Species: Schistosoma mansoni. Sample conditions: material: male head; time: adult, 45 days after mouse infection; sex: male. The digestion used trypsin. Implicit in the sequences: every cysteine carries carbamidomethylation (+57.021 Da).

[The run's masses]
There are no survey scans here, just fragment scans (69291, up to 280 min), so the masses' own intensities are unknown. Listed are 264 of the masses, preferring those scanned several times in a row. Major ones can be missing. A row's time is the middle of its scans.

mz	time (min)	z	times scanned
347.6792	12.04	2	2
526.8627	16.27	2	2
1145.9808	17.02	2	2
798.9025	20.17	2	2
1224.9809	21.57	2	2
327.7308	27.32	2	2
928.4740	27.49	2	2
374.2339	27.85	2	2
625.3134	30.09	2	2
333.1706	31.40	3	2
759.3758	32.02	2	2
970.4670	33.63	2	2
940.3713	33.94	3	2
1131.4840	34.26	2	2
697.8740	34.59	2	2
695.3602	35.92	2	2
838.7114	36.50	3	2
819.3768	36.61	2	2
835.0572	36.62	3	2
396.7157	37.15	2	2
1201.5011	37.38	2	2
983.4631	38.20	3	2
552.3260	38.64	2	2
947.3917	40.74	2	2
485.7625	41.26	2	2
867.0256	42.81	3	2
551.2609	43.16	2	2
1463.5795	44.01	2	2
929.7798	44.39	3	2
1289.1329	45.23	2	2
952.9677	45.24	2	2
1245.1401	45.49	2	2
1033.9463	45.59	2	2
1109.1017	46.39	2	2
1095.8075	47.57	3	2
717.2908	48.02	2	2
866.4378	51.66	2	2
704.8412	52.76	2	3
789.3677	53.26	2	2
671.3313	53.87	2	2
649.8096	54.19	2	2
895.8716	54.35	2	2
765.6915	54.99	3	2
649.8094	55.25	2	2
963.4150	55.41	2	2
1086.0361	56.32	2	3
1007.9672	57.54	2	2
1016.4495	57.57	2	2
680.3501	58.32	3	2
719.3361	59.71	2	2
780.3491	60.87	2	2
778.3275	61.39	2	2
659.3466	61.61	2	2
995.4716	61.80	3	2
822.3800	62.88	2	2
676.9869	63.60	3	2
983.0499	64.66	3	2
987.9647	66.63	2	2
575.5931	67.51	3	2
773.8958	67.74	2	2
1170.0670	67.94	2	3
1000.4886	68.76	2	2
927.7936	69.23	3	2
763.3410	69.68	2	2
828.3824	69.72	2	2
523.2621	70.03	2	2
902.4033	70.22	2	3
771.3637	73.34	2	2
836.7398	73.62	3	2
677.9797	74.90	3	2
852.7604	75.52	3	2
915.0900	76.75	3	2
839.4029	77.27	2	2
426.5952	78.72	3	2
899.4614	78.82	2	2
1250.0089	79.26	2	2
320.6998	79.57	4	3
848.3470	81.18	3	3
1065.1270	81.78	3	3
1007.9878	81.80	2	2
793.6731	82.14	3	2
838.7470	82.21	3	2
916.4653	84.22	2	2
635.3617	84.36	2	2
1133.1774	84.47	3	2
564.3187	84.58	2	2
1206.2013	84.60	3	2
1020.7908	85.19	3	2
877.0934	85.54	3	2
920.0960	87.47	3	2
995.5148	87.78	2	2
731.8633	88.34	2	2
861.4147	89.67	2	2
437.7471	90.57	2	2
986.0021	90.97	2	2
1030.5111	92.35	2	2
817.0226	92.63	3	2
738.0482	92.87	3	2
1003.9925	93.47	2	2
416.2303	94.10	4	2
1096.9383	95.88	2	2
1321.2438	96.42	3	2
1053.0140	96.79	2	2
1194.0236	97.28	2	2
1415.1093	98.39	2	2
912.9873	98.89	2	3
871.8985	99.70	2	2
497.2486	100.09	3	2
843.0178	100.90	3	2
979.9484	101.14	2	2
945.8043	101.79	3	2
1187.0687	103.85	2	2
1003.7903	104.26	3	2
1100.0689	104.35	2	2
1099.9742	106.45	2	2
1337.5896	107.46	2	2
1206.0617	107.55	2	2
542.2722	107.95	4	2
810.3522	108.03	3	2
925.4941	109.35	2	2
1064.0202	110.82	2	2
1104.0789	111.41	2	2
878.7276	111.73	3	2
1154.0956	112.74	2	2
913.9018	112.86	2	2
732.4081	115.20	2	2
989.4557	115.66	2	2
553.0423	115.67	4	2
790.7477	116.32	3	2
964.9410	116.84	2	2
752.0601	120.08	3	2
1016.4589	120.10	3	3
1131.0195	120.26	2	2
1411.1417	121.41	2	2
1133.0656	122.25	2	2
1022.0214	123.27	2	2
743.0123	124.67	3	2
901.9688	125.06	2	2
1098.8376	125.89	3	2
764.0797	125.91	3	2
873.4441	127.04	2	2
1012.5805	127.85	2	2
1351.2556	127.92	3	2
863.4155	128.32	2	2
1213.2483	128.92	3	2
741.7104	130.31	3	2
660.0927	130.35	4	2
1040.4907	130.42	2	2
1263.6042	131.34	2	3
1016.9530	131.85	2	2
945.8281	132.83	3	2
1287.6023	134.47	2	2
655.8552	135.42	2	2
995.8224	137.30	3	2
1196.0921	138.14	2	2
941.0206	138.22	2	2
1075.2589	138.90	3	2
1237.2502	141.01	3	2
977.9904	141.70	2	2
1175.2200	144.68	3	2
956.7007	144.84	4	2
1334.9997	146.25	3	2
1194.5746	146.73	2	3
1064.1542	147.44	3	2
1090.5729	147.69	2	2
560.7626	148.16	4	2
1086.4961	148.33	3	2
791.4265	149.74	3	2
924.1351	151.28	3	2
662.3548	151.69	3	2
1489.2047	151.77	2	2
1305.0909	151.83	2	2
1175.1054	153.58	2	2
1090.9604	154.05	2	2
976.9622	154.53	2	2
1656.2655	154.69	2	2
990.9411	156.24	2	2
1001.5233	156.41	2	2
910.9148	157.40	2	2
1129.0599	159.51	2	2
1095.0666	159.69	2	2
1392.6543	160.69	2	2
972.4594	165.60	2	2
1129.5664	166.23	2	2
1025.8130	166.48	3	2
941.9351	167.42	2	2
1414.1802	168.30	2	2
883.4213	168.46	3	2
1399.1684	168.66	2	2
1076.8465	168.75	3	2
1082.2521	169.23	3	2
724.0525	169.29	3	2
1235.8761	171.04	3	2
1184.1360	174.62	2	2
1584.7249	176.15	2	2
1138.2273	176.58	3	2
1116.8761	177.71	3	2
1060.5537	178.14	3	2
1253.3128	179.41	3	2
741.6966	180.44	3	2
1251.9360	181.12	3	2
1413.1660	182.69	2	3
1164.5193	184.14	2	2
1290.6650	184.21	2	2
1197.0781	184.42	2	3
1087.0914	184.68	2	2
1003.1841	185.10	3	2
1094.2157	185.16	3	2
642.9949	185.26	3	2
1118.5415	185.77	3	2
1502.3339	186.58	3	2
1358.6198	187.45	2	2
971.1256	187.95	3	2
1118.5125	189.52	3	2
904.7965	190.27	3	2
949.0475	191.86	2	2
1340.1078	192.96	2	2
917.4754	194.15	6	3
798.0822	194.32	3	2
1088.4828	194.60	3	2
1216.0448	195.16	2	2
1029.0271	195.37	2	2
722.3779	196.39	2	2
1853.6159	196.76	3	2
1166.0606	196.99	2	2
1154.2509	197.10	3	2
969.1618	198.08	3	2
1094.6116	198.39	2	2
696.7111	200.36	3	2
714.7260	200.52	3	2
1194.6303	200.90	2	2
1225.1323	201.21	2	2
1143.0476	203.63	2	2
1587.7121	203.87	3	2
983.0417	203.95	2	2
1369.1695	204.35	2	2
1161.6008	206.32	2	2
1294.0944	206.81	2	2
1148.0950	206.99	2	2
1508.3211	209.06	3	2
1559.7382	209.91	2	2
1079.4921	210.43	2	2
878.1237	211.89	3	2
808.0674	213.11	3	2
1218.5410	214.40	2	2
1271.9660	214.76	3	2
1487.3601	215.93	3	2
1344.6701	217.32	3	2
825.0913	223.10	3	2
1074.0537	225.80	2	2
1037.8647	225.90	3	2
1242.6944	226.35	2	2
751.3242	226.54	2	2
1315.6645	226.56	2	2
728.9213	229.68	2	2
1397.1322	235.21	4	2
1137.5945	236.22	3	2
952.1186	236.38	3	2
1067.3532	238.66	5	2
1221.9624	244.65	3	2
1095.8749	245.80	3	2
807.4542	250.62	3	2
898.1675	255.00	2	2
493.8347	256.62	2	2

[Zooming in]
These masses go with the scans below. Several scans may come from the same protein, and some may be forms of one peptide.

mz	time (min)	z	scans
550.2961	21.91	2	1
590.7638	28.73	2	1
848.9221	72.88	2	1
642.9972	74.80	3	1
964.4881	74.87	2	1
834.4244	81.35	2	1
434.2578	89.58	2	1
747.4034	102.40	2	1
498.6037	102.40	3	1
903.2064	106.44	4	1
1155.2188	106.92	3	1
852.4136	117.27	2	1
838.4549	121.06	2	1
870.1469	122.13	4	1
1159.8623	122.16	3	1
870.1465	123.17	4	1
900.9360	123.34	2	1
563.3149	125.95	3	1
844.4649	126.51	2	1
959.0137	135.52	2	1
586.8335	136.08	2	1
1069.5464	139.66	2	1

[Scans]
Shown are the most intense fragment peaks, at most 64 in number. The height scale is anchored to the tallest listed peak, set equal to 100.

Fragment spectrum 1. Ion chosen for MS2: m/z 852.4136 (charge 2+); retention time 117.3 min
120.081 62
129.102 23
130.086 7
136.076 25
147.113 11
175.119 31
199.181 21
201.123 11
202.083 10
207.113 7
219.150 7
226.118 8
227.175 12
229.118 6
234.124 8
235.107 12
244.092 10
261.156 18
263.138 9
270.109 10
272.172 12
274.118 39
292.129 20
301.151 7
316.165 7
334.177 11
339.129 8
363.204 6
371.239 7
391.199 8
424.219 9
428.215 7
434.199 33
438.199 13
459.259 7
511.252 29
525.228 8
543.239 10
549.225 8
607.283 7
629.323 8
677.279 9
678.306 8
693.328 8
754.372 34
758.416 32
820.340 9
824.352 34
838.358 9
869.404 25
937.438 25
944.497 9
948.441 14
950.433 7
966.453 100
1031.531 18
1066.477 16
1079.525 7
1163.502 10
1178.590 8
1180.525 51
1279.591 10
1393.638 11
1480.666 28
Likeliest peptide: GSFVYALPN[+0.9840]GSVSYNK
Match probability: 99%
Close rivals: n/a
Ions assigned: Imm-F 120.08; y1-H2O+ 129.10; y1-NH3+ 130.09; Imm-Y 136.08; y1+ 147.11; y2+ 261.16; int PN[+0.9840]G 270.11; b3-H2O+ 274.12; b3+ 292.13; int SFV-H2O 316.17; int SFV 334.18; a4+ 363.20; b4+ 391.20; y3+ 424.22; y4+ 511.25; int PN[+0.9840]GSVS 543.24; b6-H2O+ 607.28; y7+ 754.37; y8+ 869.40; y9-H2O+ 948.44; y9+ 966.45

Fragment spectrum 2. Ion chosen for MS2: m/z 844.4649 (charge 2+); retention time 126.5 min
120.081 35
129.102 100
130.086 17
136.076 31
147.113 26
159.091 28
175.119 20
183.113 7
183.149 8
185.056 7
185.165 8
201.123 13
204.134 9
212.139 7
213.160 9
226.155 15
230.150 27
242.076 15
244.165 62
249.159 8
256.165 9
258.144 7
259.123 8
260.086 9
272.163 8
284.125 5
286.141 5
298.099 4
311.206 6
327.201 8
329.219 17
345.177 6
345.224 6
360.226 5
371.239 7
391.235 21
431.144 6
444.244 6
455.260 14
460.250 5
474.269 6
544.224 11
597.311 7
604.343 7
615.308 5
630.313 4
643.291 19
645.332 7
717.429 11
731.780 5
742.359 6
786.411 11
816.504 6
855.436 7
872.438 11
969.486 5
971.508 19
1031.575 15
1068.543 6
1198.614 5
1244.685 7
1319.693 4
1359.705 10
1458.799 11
Likeliest peptide: TKVDGEELVLNVFPK
Match probability: 99%
Close rivals: n/a
Ions assigned: Imm-F 120.08; y1-H2O+ 129.10; y1-NH3+ 130.09; y1+ 147.11; b2-H2O+ 212.14; y2-H2O+ 226.16; b2+ 230.15; y2+ 244.17; b3-H2O+ 311.21; int VLN 327.20; b3+ 329.22; y3+ 391.24; int DGEE 431.14; b4+ 444.24; int LNVF 474.27; y5+ 604.34; b6+ 630.31; y6+ 717.43; y7+ 816.50; b8+ 872.44; b9+ 971.51; b11+ 1198.61; y11+ 1244.69; y12+ 1359.71; y13+ 1458.80

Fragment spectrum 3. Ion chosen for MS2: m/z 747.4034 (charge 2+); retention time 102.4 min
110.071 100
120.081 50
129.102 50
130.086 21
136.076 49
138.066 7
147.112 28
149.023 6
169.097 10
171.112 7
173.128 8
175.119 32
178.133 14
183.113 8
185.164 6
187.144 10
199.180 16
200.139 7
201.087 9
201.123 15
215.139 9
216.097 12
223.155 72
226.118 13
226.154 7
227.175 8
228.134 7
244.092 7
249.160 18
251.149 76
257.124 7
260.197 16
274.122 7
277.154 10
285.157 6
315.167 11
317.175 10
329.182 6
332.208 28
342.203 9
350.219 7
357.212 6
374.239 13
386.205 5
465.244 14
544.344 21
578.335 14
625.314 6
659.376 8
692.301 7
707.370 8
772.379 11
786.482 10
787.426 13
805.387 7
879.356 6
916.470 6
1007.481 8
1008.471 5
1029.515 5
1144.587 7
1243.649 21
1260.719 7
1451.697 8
Likeliest peptide: HLVDLEGADGLNLK
Match probability: 99%
Close rivals: n/a
Ions assigned: Imm-H 110.07; y1-H2O+ 129.10; y1-NH3+ 130.09; y1+ 147.11; int GL 171.11; int LN-CO 200.14; a2+ 223.16; int LN 228.13; int GAD 244.09; b2+ 251.15; y2+ 260.20; int GLN 285.16; b3-H2O+ 332.21; b3+ 350.22; y3-NH3+ 357.21; y3+ 374.24; b4+ 465.24; y5+ 544.34; y6+ 659.38; b6+ 707.37; y8+ 787.43; y9+ 916.47; b10+ 1007.48; y11+ 1144.59; y12+ 1243.65

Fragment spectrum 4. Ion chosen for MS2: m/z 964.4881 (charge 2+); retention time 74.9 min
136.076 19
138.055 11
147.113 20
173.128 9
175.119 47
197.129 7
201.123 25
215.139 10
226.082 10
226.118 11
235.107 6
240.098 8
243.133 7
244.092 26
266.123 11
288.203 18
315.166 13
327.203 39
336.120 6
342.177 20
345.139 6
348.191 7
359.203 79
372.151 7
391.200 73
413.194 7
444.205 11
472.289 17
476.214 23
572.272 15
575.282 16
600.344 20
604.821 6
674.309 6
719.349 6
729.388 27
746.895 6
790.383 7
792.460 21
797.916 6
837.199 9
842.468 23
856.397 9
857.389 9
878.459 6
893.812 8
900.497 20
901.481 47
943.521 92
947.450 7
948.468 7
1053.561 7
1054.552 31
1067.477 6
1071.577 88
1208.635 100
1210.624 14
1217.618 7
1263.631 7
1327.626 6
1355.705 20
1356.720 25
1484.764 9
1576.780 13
Likeliest peptide: VTDQQFHQTIEQIPSR via the M+1 peak
Match probability: 99%
Close rivals: n/a
Ions assigned: a2+ 173.13; y1+ 175.12; int TI-H2O 197.13; b2+ 201.12; int TI 215.14; int IE 243.13; int DQ 244.09; int HQ 266.12; y3-NH3+ 342.18; int TDQ 345.14; y3+ 359.20; int DQQ 372.15; int QFH 413.19; b4+ 444.21; y4+ 472.29; b5+ 572.27; y5+ 600.34; y10++ 604.82; y6+ 729.39; y7+ 842.47; b7+ 856.40; y8+ 943.52; y9-H2O+ 1053.56; y9-NH3+ 1054.55; y9+ 1071.58; y10+ 1208.64; b11+ 1327.63; y11+ 1355.71

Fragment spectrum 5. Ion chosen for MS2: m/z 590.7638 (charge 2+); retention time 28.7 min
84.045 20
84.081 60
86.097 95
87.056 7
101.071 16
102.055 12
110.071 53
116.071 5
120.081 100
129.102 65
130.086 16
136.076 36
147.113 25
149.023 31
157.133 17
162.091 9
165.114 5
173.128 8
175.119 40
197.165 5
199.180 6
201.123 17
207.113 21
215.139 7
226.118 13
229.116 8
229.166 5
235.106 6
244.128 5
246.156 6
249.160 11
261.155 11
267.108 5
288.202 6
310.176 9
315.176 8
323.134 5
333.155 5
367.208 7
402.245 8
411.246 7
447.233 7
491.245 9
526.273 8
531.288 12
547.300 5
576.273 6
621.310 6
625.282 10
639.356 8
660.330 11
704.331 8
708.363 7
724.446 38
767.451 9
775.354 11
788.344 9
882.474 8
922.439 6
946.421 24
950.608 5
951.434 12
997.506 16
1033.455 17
Likeliest peptide: FSGNDEENIR
Match probability: 99%
Close rivals: n/a
Ions assigned: Imm-E-H2O 84.05; Imm-L/I 86.10; Imm-N 87.06; Imm-E 102.06; Imm-F 120.08; y1+ 175.12; a2+ 207.11; b2+ 235.11; y2+ 288.20; y3+ 402.25; y4+ 531.29; y5+ 660.33; y6+ 775.35; y8+ 946.42; y9+ 1033.46

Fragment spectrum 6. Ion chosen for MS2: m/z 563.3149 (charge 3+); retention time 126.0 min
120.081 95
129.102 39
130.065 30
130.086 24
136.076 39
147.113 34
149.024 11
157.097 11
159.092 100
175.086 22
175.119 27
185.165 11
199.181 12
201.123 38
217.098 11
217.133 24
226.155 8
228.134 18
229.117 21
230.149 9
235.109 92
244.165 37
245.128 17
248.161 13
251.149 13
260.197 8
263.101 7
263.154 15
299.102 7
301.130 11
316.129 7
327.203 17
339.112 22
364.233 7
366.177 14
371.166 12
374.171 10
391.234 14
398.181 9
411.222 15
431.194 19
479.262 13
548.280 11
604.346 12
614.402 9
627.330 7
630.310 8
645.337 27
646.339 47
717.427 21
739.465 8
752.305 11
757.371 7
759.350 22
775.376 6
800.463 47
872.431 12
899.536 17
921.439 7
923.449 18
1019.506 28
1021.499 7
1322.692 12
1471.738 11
The same neutral mass as scan 2, in a different charge state. Recurring here: scan 2's b2+, b6+, b8+, y1+, y2+, y3+, y5+ and y6+.
Likeliest peptide: TKVDGEELVLNVFPK
Match probability: 99%
Close rivals: n/a
Ions assigned: Imm-F 120.08; y1-H2O+ 129.10; y1-NH3+ 130.09; y1+ 147.11; y2-H2O+ 226.16; b2+ 230.15; y2+ 244.17; int VLN 327.20; y3+ 391.23; y5+ 604.35; b6+ 630.31; y6+ 717.43; b7+ 759.35; b8+ 872.43

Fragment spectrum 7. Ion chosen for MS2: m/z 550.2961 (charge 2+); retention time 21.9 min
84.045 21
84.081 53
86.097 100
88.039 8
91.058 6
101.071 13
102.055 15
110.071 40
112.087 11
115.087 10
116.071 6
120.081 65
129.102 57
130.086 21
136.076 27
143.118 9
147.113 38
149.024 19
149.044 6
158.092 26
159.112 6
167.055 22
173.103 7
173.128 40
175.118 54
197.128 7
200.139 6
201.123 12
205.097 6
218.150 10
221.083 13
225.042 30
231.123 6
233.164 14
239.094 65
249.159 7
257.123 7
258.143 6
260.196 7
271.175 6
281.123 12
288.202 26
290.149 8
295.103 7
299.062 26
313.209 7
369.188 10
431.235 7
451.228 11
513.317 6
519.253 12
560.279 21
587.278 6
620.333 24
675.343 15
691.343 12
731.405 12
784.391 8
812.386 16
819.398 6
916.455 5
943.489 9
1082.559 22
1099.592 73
Likeliest peptide: RPDVQSEIR
Match probability: 99%
Close rivals: n/a
Ions assigned: Imm-E-H2O 84.05; Imm-L/I 86.10; Imm-D 88.04; Imm-Q 101.07; Imm-E 102.06; Imm-R-NH3 112.09; y1-NH3+ 158.09; y1+ 175.12; y2-NH3+ 271.18; y2+ 288.20; b5-NH3++ 290.15; b3+ 369.19; b4-NH3+ 451.23; y6+ 731.41; a7+ 784.39; b7+ 812.39; y8+ 943.49

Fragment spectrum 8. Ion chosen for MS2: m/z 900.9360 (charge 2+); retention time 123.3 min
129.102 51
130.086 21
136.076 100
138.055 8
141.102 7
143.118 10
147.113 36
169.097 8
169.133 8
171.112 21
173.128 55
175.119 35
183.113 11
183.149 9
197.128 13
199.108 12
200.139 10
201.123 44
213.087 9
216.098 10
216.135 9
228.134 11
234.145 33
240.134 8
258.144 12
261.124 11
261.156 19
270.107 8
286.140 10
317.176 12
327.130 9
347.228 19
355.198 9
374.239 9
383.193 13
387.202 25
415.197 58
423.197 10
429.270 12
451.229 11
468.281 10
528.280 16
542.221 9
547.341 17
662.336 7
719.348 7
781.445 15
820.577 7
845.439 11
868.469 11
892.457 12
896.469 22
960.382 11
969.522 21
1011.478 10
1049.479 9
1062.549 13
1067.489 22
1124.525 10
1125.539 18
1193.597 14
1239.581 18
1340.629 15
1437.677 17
Likeliest peptide: SIYPTNNDDSFSLLSK
Match probability: 99%
Close rivals: n/a
Ions assigned: y1-H2O+ 129.10; y1-NH3+ 130.09; Imm-Y 136.08; y1+ 147.11; int PT-CO 171.11; a2+ 173.13; b2-H2O+ 183.11; int PT 199.11; b2+ 201.12; int TN 216.10; y2-H2O+ 216.14; y2+ 234.15; int YP 261.12; y3+ 347.23; int PTNND 542.22; y5+ 547.34; y13++ 719.35; y7+ 781.45; y8+ 896.47; y10+ 1125.54; y11+ 1239.58; y12+ 1340.63; y13+ 1437.68

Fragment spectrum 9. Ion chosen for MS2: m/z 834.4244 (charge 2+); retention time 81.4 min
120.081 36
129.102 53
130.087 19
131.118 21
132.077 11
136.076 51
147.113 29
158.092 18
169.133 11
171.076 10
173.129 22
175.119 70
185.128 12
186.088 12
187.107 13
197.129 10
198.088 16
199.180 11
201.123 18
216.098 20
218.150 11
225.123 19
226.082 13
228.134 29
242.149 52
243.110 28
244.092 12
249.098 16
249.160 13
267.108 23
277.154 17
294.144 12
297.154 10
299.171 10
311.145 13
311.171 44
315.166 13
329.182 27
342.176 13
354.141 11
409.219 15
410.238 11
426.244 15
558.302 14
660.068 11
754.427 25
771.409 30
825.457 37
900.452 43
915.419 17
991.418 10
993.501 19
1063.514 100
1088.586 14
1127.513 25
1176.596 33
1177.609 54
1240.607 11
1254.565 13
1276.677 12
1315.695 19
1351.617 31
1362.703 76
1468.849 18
Likeliest peptide: LQSVLYENVQATM[+15.9949]R
Match probability: 90%
Close rivals: n/a
Ions assigned: Imm-Y 136.08; y1-NH3+ 158.09; y1+ 175.12; b2-NH3+ 225.12; b2+ 242.15; int QSV-H2O 297.15; int VQA 299.17; b3-H2O+ 311.17; int QSV 315.17; b3+ 329.18; int NVQ 342.18; b4-H2O+ 410.24; y5-CH4SO+ 558.30; y7-CH4SO+ 771.41; y8-CH4SO+ 900.45; y9-CH4SO+ 1063.51; y9+ 1127.51; y10-CH4SO+ 1176.60; y10+ 1240.61; y12-CH4SO+ 1362.70

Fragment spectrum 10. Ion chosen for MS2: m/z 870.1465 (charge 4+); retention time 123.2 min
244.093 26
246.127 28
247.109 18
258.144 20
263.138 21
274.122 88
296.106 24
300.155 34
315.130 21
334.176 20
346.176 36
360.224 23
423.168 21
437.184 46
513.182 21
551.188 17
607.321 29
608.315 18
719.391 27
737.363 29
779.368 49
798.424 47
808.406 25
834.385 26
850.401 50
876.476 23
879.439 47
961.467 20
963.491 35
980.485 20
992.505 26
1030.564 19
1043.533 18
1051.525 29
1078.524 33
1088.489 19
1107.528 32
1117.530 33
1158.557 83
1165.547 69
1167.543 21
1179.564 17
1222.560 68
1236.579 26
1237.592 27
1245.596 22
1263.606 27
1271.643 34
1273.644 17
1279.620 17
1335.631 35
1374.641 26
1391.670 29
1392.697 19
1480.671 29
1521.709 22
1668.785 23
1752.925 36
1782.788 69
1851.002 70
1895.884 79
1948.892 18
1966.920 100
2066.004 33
Likeliest peptide: VPLPGVEGDDEAEVEAEKNVEEEEENHDEIK
Match probability: 60%
Close rivals: n/a
Ions assigned: y6-H2O+ 737.36; b10-H2O+ 961.47; b12+ 1179.56

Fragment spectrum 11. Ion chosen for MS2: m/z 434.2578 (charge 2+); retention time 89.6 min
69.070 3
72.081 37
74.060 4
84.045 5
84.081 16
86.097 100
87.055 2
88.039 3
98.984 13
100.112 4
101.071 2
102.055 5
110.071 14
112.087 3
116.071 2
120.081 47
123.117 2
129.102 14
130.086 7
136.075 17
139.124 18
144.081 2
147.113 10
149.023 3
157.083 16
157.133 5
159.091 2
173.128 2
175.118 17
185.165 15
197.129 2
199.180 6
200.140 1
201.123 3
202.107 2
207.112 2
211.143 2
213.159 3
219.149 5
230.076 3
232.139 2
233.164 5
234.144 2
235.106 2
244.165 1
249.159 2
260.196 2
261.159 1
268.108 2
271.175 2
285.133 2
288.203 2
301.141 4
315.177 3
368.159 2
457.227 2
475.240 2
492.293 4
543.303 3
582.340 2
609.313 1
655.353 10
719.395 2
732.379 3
Likeliest peptide: no confident match

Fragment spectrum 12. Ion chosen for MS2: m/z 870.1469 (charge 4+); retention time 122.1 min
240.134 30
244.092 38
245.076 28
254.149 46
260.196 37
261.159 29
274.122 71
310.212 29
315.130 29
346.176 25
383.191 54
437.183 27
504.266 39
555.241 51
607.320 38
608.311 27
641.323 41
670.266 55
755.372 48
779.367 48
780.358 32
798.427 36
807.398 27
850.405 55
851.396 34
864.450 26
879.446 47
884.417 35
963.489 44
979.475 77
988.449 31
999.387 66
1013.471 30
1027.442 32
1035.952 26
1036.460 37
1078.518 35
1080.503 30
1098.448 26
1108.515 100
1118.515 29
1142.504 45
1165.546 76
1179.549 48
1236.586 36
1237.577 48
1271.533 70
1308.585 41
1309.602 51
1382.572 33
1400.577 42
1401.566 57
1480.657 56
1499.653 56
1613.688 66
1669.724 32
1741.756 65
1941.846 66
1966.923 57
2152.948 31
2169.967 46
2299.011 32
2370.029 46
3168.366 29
Likeliest peptide: VPLPGVEGDDEAEVEAEKNVEEEEENHDEIK
Match probability: 98%
Close rivals: n/a
Ions assigned: int EN 244.09; int DE 245.08; int PGV 254.15; y2+ 260.20; b3+ 310.21; int PGVE 383.19; y4+ 504.27; int PGVEGD 555.24; y5+ 641.32; y6+ 755.37; b9+ 864.45; y7+ 884.42; b10+ 979.48; y8+ 1013.47; y17-NH3++ 1027.44; y17++ 1035.95; y17++ M+1 1036.46; b11+ 1108.52; y9+ 1142.50; b12+ 1179.55; y10+ 1271.53; b13+ 1308.59; y11-H2O+ 1382.57; y11+ 1400.58; y12+ 1499.65; y13+ 1613.69; y14+ 1741.76; y16+ 1941.85; y18-NH3+ 2152.95; y18+ 2169.97; y19+ 2299.01; y20+ 2370.03; y28+ 3168.37

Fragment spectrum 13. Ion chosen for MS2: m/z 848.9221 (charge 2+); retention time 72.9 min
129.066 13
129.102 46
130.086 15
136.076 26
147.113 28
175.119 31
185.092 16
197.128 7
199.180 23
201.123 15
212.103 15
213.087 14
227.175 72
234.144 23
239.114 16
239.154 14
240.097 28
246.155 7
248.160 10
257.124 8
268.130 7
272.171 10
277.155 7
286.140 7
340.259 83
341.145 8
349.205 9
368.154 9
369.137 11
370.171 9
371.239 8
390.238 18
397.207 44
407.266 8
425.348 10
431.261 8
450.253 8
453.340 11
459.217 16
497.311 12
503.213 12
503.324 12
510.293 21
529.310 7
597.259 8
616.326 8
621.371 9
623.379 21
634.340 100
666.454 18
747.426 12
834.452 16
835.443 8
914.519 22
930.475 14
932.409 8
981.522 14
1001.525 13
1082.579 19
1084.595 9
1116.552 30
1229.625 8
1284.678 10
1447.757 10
Likeliest peptide: QQETQTFSLPSTTTK
Match probability: 99%
Close rivals: n/a
Ions assigned: y1-H2O+ 129.10; y1-NH3+ 130.09; y1+ 147.11; b2-H2O+ 239.11; b2-NH3+ 240.10; y2+ 248.16; b2+ 257.12; int PST-H2O 268.13; int PST 286.14; y3+ 349.21; b3-H2O+ 368.15; b3-NH3+ 369.14; y4+ 450.25; b5-H2O+ 597.26; y6-H2O+ 616.33; y6+ 634.34; y7+ 747.43; y8+ 834.45; b8-H2O+ 932.41; y9+ 981.52; y10+ 1082.58

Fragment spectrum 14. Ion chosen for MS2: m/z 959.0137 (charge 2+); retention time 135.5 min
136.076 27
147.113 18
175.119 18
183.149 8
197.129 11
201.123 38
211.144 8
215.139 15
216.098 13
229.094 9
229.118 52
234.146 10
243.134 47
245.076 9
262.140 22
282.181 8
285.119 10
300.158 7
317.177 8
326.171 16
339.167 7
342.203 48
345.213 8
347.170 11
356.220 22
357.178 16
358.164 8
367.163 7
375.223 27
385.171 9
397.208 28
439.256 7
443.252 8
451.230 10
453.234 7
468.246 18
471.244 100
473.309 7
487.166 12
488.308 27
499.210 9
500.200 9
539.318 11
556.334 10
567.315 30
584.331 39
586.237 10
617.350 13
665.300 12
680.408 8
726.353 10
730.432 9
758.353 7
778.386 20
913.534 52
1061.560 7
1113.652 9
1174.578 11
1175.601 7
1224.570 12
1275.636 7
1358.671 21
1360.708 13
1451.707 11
Likeliest peptide: QSSVDSTVSIPLADAVISK
Match probability: 90%
Close rivals: n/a
Ions assigned: y1+ 147.11; b2+ 216.10; y2+ 234.15; b3-H2O+ 285.12; b4-NH3+ 385.17; b5-H2O+ 499.21; b5-NH3+ 500.20; y9+ 913.53; y11+ 1113.65

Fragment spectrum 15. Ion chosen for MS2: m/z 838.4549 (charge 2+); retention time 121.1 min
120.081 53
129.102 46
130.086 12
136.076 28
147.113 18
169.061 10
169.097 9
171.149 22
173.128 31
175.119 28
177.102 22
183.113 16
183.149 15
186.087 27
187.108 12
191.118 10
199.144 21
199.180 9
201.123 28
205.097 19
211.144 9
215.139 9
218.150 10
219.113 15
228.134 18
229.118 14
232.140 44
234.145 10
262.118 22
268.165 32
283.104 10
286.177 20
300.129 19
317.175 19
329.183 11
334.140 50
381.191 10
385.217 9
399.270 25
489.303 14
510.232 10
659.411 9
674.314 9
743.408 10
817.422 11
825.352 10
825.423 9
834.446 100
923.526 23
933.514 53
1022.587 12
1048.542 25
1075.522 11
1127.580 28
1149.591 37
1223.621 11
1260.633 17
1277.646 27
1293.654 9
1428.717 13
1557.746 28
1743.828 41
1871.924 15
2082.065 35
Likeliest peptide: VVSIQTDVPFSTNIR
Match probability: 99%
Close rivals: n/a
Ions assigned: Imm-F 120.08; a2+ 171.15; y1+ 175.12; b2+ 199.14; b3-H2O+ 268.17; b3+ 286.18; int SIQ 329.18; y3-NH3+ 385.22; y7-NH3+ 817.42; y7+ 834.45; y8+ 933.51; y9+ 1048.54; y10+ 1149.59; y11-NH3+ 1260.63; y11+ 1277.65

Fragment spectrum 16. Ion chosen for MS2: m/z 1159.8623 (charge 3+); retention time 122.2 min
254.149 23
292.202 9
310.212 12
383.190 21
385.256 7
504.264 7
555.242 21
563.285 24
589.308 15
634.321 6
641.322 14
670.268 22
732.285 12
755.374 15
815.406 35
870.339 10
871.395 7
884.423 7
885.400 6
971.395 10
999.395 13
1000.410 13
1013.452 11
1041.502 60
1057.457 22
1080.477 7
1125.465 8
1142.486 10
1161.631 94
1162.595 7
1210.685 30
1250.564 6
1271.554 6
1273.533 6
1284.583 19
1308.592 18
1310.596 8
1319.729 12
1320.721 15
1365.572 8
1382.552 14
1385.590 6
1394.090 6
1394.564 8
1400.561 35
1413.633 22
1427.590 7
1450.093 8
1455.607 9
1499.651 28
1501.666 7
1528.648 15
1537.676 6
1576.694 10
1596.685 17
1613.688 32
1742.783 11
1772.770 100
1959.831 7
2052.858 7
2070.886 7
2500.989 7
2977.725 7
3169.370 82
The same neutral mass as scan 12, at another charge and at about the same time. Recurring here: that scan's y6+, y7+, y8+, y9+, y10+, y11+, y12+ and y13+.
Likeliest peptide: VPLPGVEGDDEAEVEAEKNVEEEEENHDEIK
Match probability: 90%
Close rivals: n/a
Ions assigned: int PGV 254.15; b3-H2O+ 292.20; b3+ 310.21; int PGVE 383.19; y4+ 504.26; int PGVEGD 555.24; y5+ 641.32; y6+ 755.37; y14++ 871.40; y7+ 884.42; y8+ 1013.45; y9-NH3+ 1125.47; y9+ 1142.49; y10+ 1271.55; b13+ 1308.59; y11-H2O+ 1382.55; y11+ 1400.56; y12+ 1499.65; y13-NH3+ 1596.69; y13+ 1613.69; y17+ 2070.89

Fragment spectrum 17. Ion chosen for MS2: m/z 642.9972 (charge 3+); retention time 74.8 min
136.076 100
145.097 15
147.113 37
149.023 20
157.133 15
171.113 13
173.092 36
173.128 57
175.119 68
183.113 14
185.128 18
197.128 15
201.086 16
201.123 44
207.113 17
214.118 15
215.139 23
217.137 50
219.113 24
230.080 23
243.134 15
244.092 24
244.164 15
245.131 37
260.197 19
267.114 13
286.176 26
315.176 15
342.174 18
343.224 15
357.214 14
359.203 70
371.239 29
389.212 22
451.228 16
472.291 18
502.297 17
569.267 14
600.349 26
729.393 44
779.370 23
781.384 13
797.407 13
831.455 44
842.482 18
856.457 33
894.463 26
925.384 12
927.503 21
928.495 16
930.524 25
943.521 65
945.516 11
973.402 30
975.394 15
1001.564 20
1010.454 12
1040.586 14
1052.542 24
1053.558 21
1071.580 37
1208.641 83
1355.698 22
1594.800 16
Likeliest peptide: VTDQQFHQTIEQIPSR
Match probability: 90%
Close rivals: n/a
Ions assigned: a2+ 173.13; y1+ 175.12; b2-H2O+ 183.11; b2+ 201.12; y3-NH3+ 342.17; y3+ 359.20; y4+ 472.29; y5+ 600.35; y6+ 729.39; y13-H2O++ 797.41; y7+ 842.48; y8+ 943.52; y9-H2O+ 1053.56; y9+ 1071.58; y10+ 1208.64; y11+ 1355.70; y13-NH3+ 1594.80

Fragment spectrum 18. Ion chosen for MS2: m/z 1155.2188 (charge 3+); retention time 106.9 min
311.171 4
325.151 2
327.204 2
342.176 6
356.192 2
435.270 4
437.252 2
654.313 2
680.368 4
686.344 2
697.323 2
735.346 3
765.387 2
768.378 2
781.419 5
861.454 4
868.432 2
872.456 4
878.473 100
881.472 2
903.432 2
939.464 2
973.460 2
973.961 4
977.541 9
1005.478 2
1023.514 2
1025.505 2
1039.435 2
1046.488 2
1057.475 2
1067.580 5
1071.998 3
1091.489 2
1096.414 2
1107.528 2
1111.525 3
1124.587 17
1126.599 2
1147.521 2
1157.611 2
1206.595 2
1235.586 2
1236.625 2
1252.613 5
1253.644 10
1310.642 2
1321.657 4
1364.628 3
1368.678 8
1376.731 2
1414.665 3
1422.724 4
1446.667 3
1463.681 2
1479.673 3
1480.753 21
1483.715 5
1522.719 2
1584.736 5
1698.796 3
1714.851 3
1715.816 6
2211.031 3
Likeliest peptide: VQNLTGSVSHTQPTNSNNTDDEFVPTGSVYVR
Match probability: 90%
Close rivals: n/a
Ions assigned: b3-NH3+ 325.15; b3+ 342.18; int QNL 356.19; y3+ 437.25; y6+ 680.37; y7+ 781.42; y8-NH3+ 861.45; y8+ 878.47; y9+ 977.54; b10+ 1023.51; b11-NH3+ 1107.53; b11+ 1124.59; b12-NH3+ 1235.59; y11-NH3+ 1236.63; b12+ 1252.61; y11+ 1253.64; y12+ 1368.68; y13+ 1483.72; y14+ 1584.74; y15+ 1698.80; b21+ 2211.03

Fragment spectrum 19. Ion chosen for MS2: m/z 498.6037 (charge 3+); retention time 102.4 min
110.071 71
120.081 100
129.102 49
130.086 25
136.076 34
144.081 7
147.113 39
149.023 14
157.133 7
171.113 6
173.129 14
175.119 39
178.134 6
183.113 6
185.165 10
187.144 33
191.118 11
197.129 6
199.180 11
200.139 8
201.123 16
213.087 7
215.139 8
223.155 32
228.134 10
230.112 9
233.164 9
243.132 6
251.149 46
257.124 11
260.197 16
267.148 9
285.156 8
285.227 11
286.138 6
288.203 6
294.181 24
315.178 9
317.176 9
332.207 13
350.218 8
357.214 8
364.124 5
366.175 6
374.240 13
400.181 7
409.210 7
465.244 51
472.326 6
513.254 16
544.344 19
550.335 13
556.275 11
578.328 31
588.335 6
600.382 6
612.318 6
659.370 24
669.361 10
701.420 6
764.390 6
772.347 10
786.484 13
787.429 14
Same neutral mass as scan 3, in a different charge state and at about the same time. Shared peaks include that scan's b3+, b4+, y1+, y2+, y3+, y5+, y6+ and y8+.
Likeliest peptide: HLVDLEGADGLNLK
Match probability: 99%
Close rivals: n/a
Ions assigned: Imm-H 110.07; y1-H2O+ 129.10; y1-NH3+ 130.09; y1+ 147.11; a2+ 223.16; b2+ 251.15; y2+ 260.20; int GLN 285.16; int DGL 286.14; b3-H2O+ 332.21; b3+ 350.22; y3-NH3+ 357.21; y3+ 374.24; int DGLN 400.18; b8-H2O++ 409.21; b4+ 465.24; y5+ 544.34; a5+ 550.34; b5+ 578.33; y6+ 659.37; b7+ 764.39; y8+ 787.43

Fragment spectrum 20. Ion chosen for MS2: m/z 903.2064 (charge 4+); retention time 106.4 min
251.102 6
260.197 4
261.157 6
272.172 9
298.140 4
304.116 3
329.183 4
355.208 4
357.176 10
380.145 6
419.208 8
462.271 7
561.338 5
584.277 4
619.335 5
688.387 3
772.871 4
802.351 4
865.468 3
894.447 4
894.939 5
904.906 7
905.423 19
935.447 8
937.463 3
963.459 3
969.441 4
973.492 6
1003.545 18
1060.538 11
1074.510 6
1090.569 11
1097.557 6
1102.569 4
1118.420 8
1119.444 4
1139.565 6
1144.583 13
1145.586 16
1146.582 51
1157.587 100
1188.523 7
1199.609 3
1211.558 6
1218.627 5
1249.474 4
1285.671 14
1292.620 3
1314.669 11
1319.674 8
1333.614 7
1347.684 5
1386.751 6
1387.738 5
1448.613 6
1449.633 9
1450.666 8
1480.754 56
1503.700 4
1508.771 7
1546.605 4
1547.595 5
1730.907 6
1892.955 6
Likeliest peptide: LTQTALVHYTDVSCQYTELTKPSSTSHVVTSR
Match probability: 90%
Close rivals: n/a
Ions assigned: int YTD 380.15; y4+ 462.27; y5+ 561.34; y16++ 865.47; y9+ 973.49; y10+ 1060.54; y11-H2O+ 1139.57; y11+ 1157.59; y12+ 1285.67; y13+ 1386.75; y17+ 1892.96

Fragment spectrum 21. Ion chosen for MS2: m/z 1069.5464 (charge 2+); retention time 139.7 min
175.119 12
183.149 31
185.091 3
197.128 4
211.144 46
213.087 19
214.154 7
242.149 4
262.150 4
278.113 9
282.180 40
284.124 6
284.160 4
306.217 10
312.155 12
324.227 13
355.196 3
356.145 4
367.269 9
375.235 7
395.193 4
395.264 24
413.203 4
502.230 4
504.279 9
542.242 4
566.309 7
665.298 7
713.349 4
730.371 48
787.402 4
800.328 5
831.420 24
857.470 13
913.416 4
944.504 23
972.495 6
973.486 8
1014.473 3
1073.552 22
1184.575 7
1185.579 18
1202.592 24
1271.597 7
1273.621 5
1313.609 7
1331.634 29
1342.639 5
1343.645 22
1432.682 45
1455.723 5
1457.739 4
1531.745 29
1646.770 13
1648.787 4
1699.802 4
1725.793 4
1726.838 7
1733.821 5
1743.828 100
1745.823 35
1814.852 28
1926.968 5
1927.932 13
Likeliest peptide: LPIAPDVTEEELTPEEISR
Match probability: 99%
Close rivals: n/a
Ions assigned: y1+ 175.12; a2+ 183.15; int PD-CO 185.09; b2+ 211.14; int PD 213.09; y2+ 262.15; int PIA 282.18; int APD 284.12; b3-H2O+ 306.22; int PDV 312.16; b3+ 324.23; int PEE 356.15; a4+ 367.27; y3+ 375.24; b4+ 395.26; int PDVT 413.20; y4+ 504.28; int PDVTE 542.24; y6-NH3+ 713.35; y6+ 730.37; y7+ 831.42; y8+ 944.50; y9+ 1073.55; y10-H2O+ 1184.58; y10+ 1202.59; y11-H2O+ 1313.61; y11+ 1331.63; y12+ 1432.68; y13+ 1531.75; y14+ 1646.77; y15+ 1743.83; y16+ 1814.85; y17+ 1927.93

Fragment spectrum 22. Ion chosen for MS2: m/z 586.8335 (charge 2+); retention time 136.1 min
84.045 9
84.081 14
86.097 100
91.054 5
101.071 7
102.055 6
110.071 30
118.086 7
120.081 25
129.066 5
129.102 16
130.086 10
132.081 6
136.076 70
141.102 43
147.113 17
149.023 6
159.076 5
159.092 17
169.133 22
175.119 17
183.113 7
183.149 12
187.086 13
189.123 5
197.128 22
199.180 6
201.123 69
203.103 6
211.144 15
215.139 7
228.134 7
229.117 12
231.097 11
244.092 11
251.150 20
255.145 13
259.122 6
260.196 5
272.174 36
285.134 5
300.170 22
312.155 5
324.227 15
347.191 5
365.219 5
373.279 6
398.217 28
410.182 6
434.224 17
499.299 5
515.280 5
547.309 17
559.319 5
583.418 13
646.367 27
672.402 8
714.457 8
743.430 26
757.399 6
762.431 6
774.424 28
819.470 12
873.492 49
Likeliest peptide: LWVQFNIPR
Match probability: 99%
Close rivals: n/a
Ions assigned: Imm-Q-NH3 84.05; Imm-L/I 86.10; Imm-Q 101.07; Imm-F 120.08; Imm-W 159.09; y1+ 175.12; y2-NH3+ 255.15; y2+ 272.17; b2+ 300.17; y4+ 499.30; y5+ 646.37; y6-NH3+ 757.40; y6+ 774.42; y7+ 873.49

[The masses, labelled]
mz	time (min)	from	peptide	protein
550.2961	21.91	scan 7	RPDVQSEIR	Drebrin-like protein (A0A5K4F1H5)
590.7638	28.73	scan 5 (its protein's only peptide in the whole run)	FSGNDEENIR	Ge1_WD40 domain-containing protein (A0A3Q0KLN6) (rests on one peptide)
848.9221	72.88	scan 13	QQETQTFSLPSTTTK	Protein CASC3 (A0A5K4F2I5)
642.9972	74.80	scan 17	VTDQQFHQTIEQIPSR	Uncharacterized protein (A0A5K4FB47)
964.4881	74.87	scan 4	VTDQQFHQTIEQIPSR via the M+1 peak	Uncharacterized protein (A0A5K4FB47)
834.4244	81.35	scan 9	LQSVLYENVQATM[+15.9949]R	Protein CASC3 (A0A5K4F2I5)
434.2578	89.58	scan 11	unlabelled	-
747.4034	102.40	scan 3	HLVDLEGADGLNLK	Uncharacterized protein (A0A5K4FB47)
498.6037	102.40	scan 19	HLVDLEGADGLNLK	Uncharacterized protein (A0A5K4FB47)
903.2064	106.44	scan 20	LTQTALVHYTDVSCQYTELTKPSSTSHVVTSR	Protein CASC3 (A0A5K4F2I5)
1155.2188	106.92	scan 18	VQNLTGSVSHTQPTNSNNTDDEFVPTGSVYVR	Drebrin-like protein (A0A5K4F1H5)
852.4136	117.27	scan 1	GSFVYALPN[+0.9840]GSVSYNK	PA28-gamma
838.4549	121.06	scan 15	VVSIQTDVPFSTNIR	Protein CASC3 (A0A5K4F2I5)
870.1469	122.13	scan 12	VPLPGVEGDDEAEVEAEKNVEEEEENHDEIK	Uncharacterized protein (A0A5K4FB47)
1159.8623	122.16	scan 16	VPLPGVEGDDEAEVEAEKNVEEEEENHDEIK	Uncharacterized protein (A0A5K4FB47)
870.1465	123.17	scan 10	VPLPGVEGDDEAEVEAEKNVEEEEENHDEIK (uncertain)	Uncharacterized protein (A0A5K4FB47), if the peptide is right
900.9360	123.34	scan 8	SIYPTNNDDSFSLLSK	Uncharacterized protein (A0A5K4FB47)
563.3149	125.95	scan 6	TKVDGEELVLNVFPK	PA28-gamma
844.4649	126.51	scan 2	TKVDGEELVLNVFPK	PA28-gamma
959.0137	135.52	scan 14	QSSVDSTVSIPLADAVISK	Protein CASC3 (A0A5K4F2I5)
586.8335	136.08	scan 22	LWVQFNIPR	PA28-gamma
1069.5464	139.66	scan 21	LPIAPDVTEEELTPEEISR	Uncharacterized protein (A0A5K4FB47)

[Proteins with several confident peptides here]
- Scans 1, 2, 6 and 22: 3 peptides of Proteasome activator PA28-gamma (PA28-gamma, C1LZ83). These scans cover residues 15-29, 94-109 and 134-142 of its 250 residues.
- Scans 3, 4, 8, 12, 16, 17, 19 and 21: 5 peptides of Uncharacterized protein (A0A5K4FB47). These scans cover residues 60-78, 87-100 and 107-169 of its 236 residues. Scan 10 may belong here too.
- Scans 7 and 18: 2 peptides of Drebrin-like protein (A0A5K4F1H5). These scans cover residues 126-157 and 325-333 of its 508 residues.
- Scans 9, 13, 14, 15 and 20: 5 peptides of Protein CASC3 (A0A5K4F2I5). These scans cover residues 91-104, 668-682, 1979-2025 and 2947-2965 of its 3112 residues.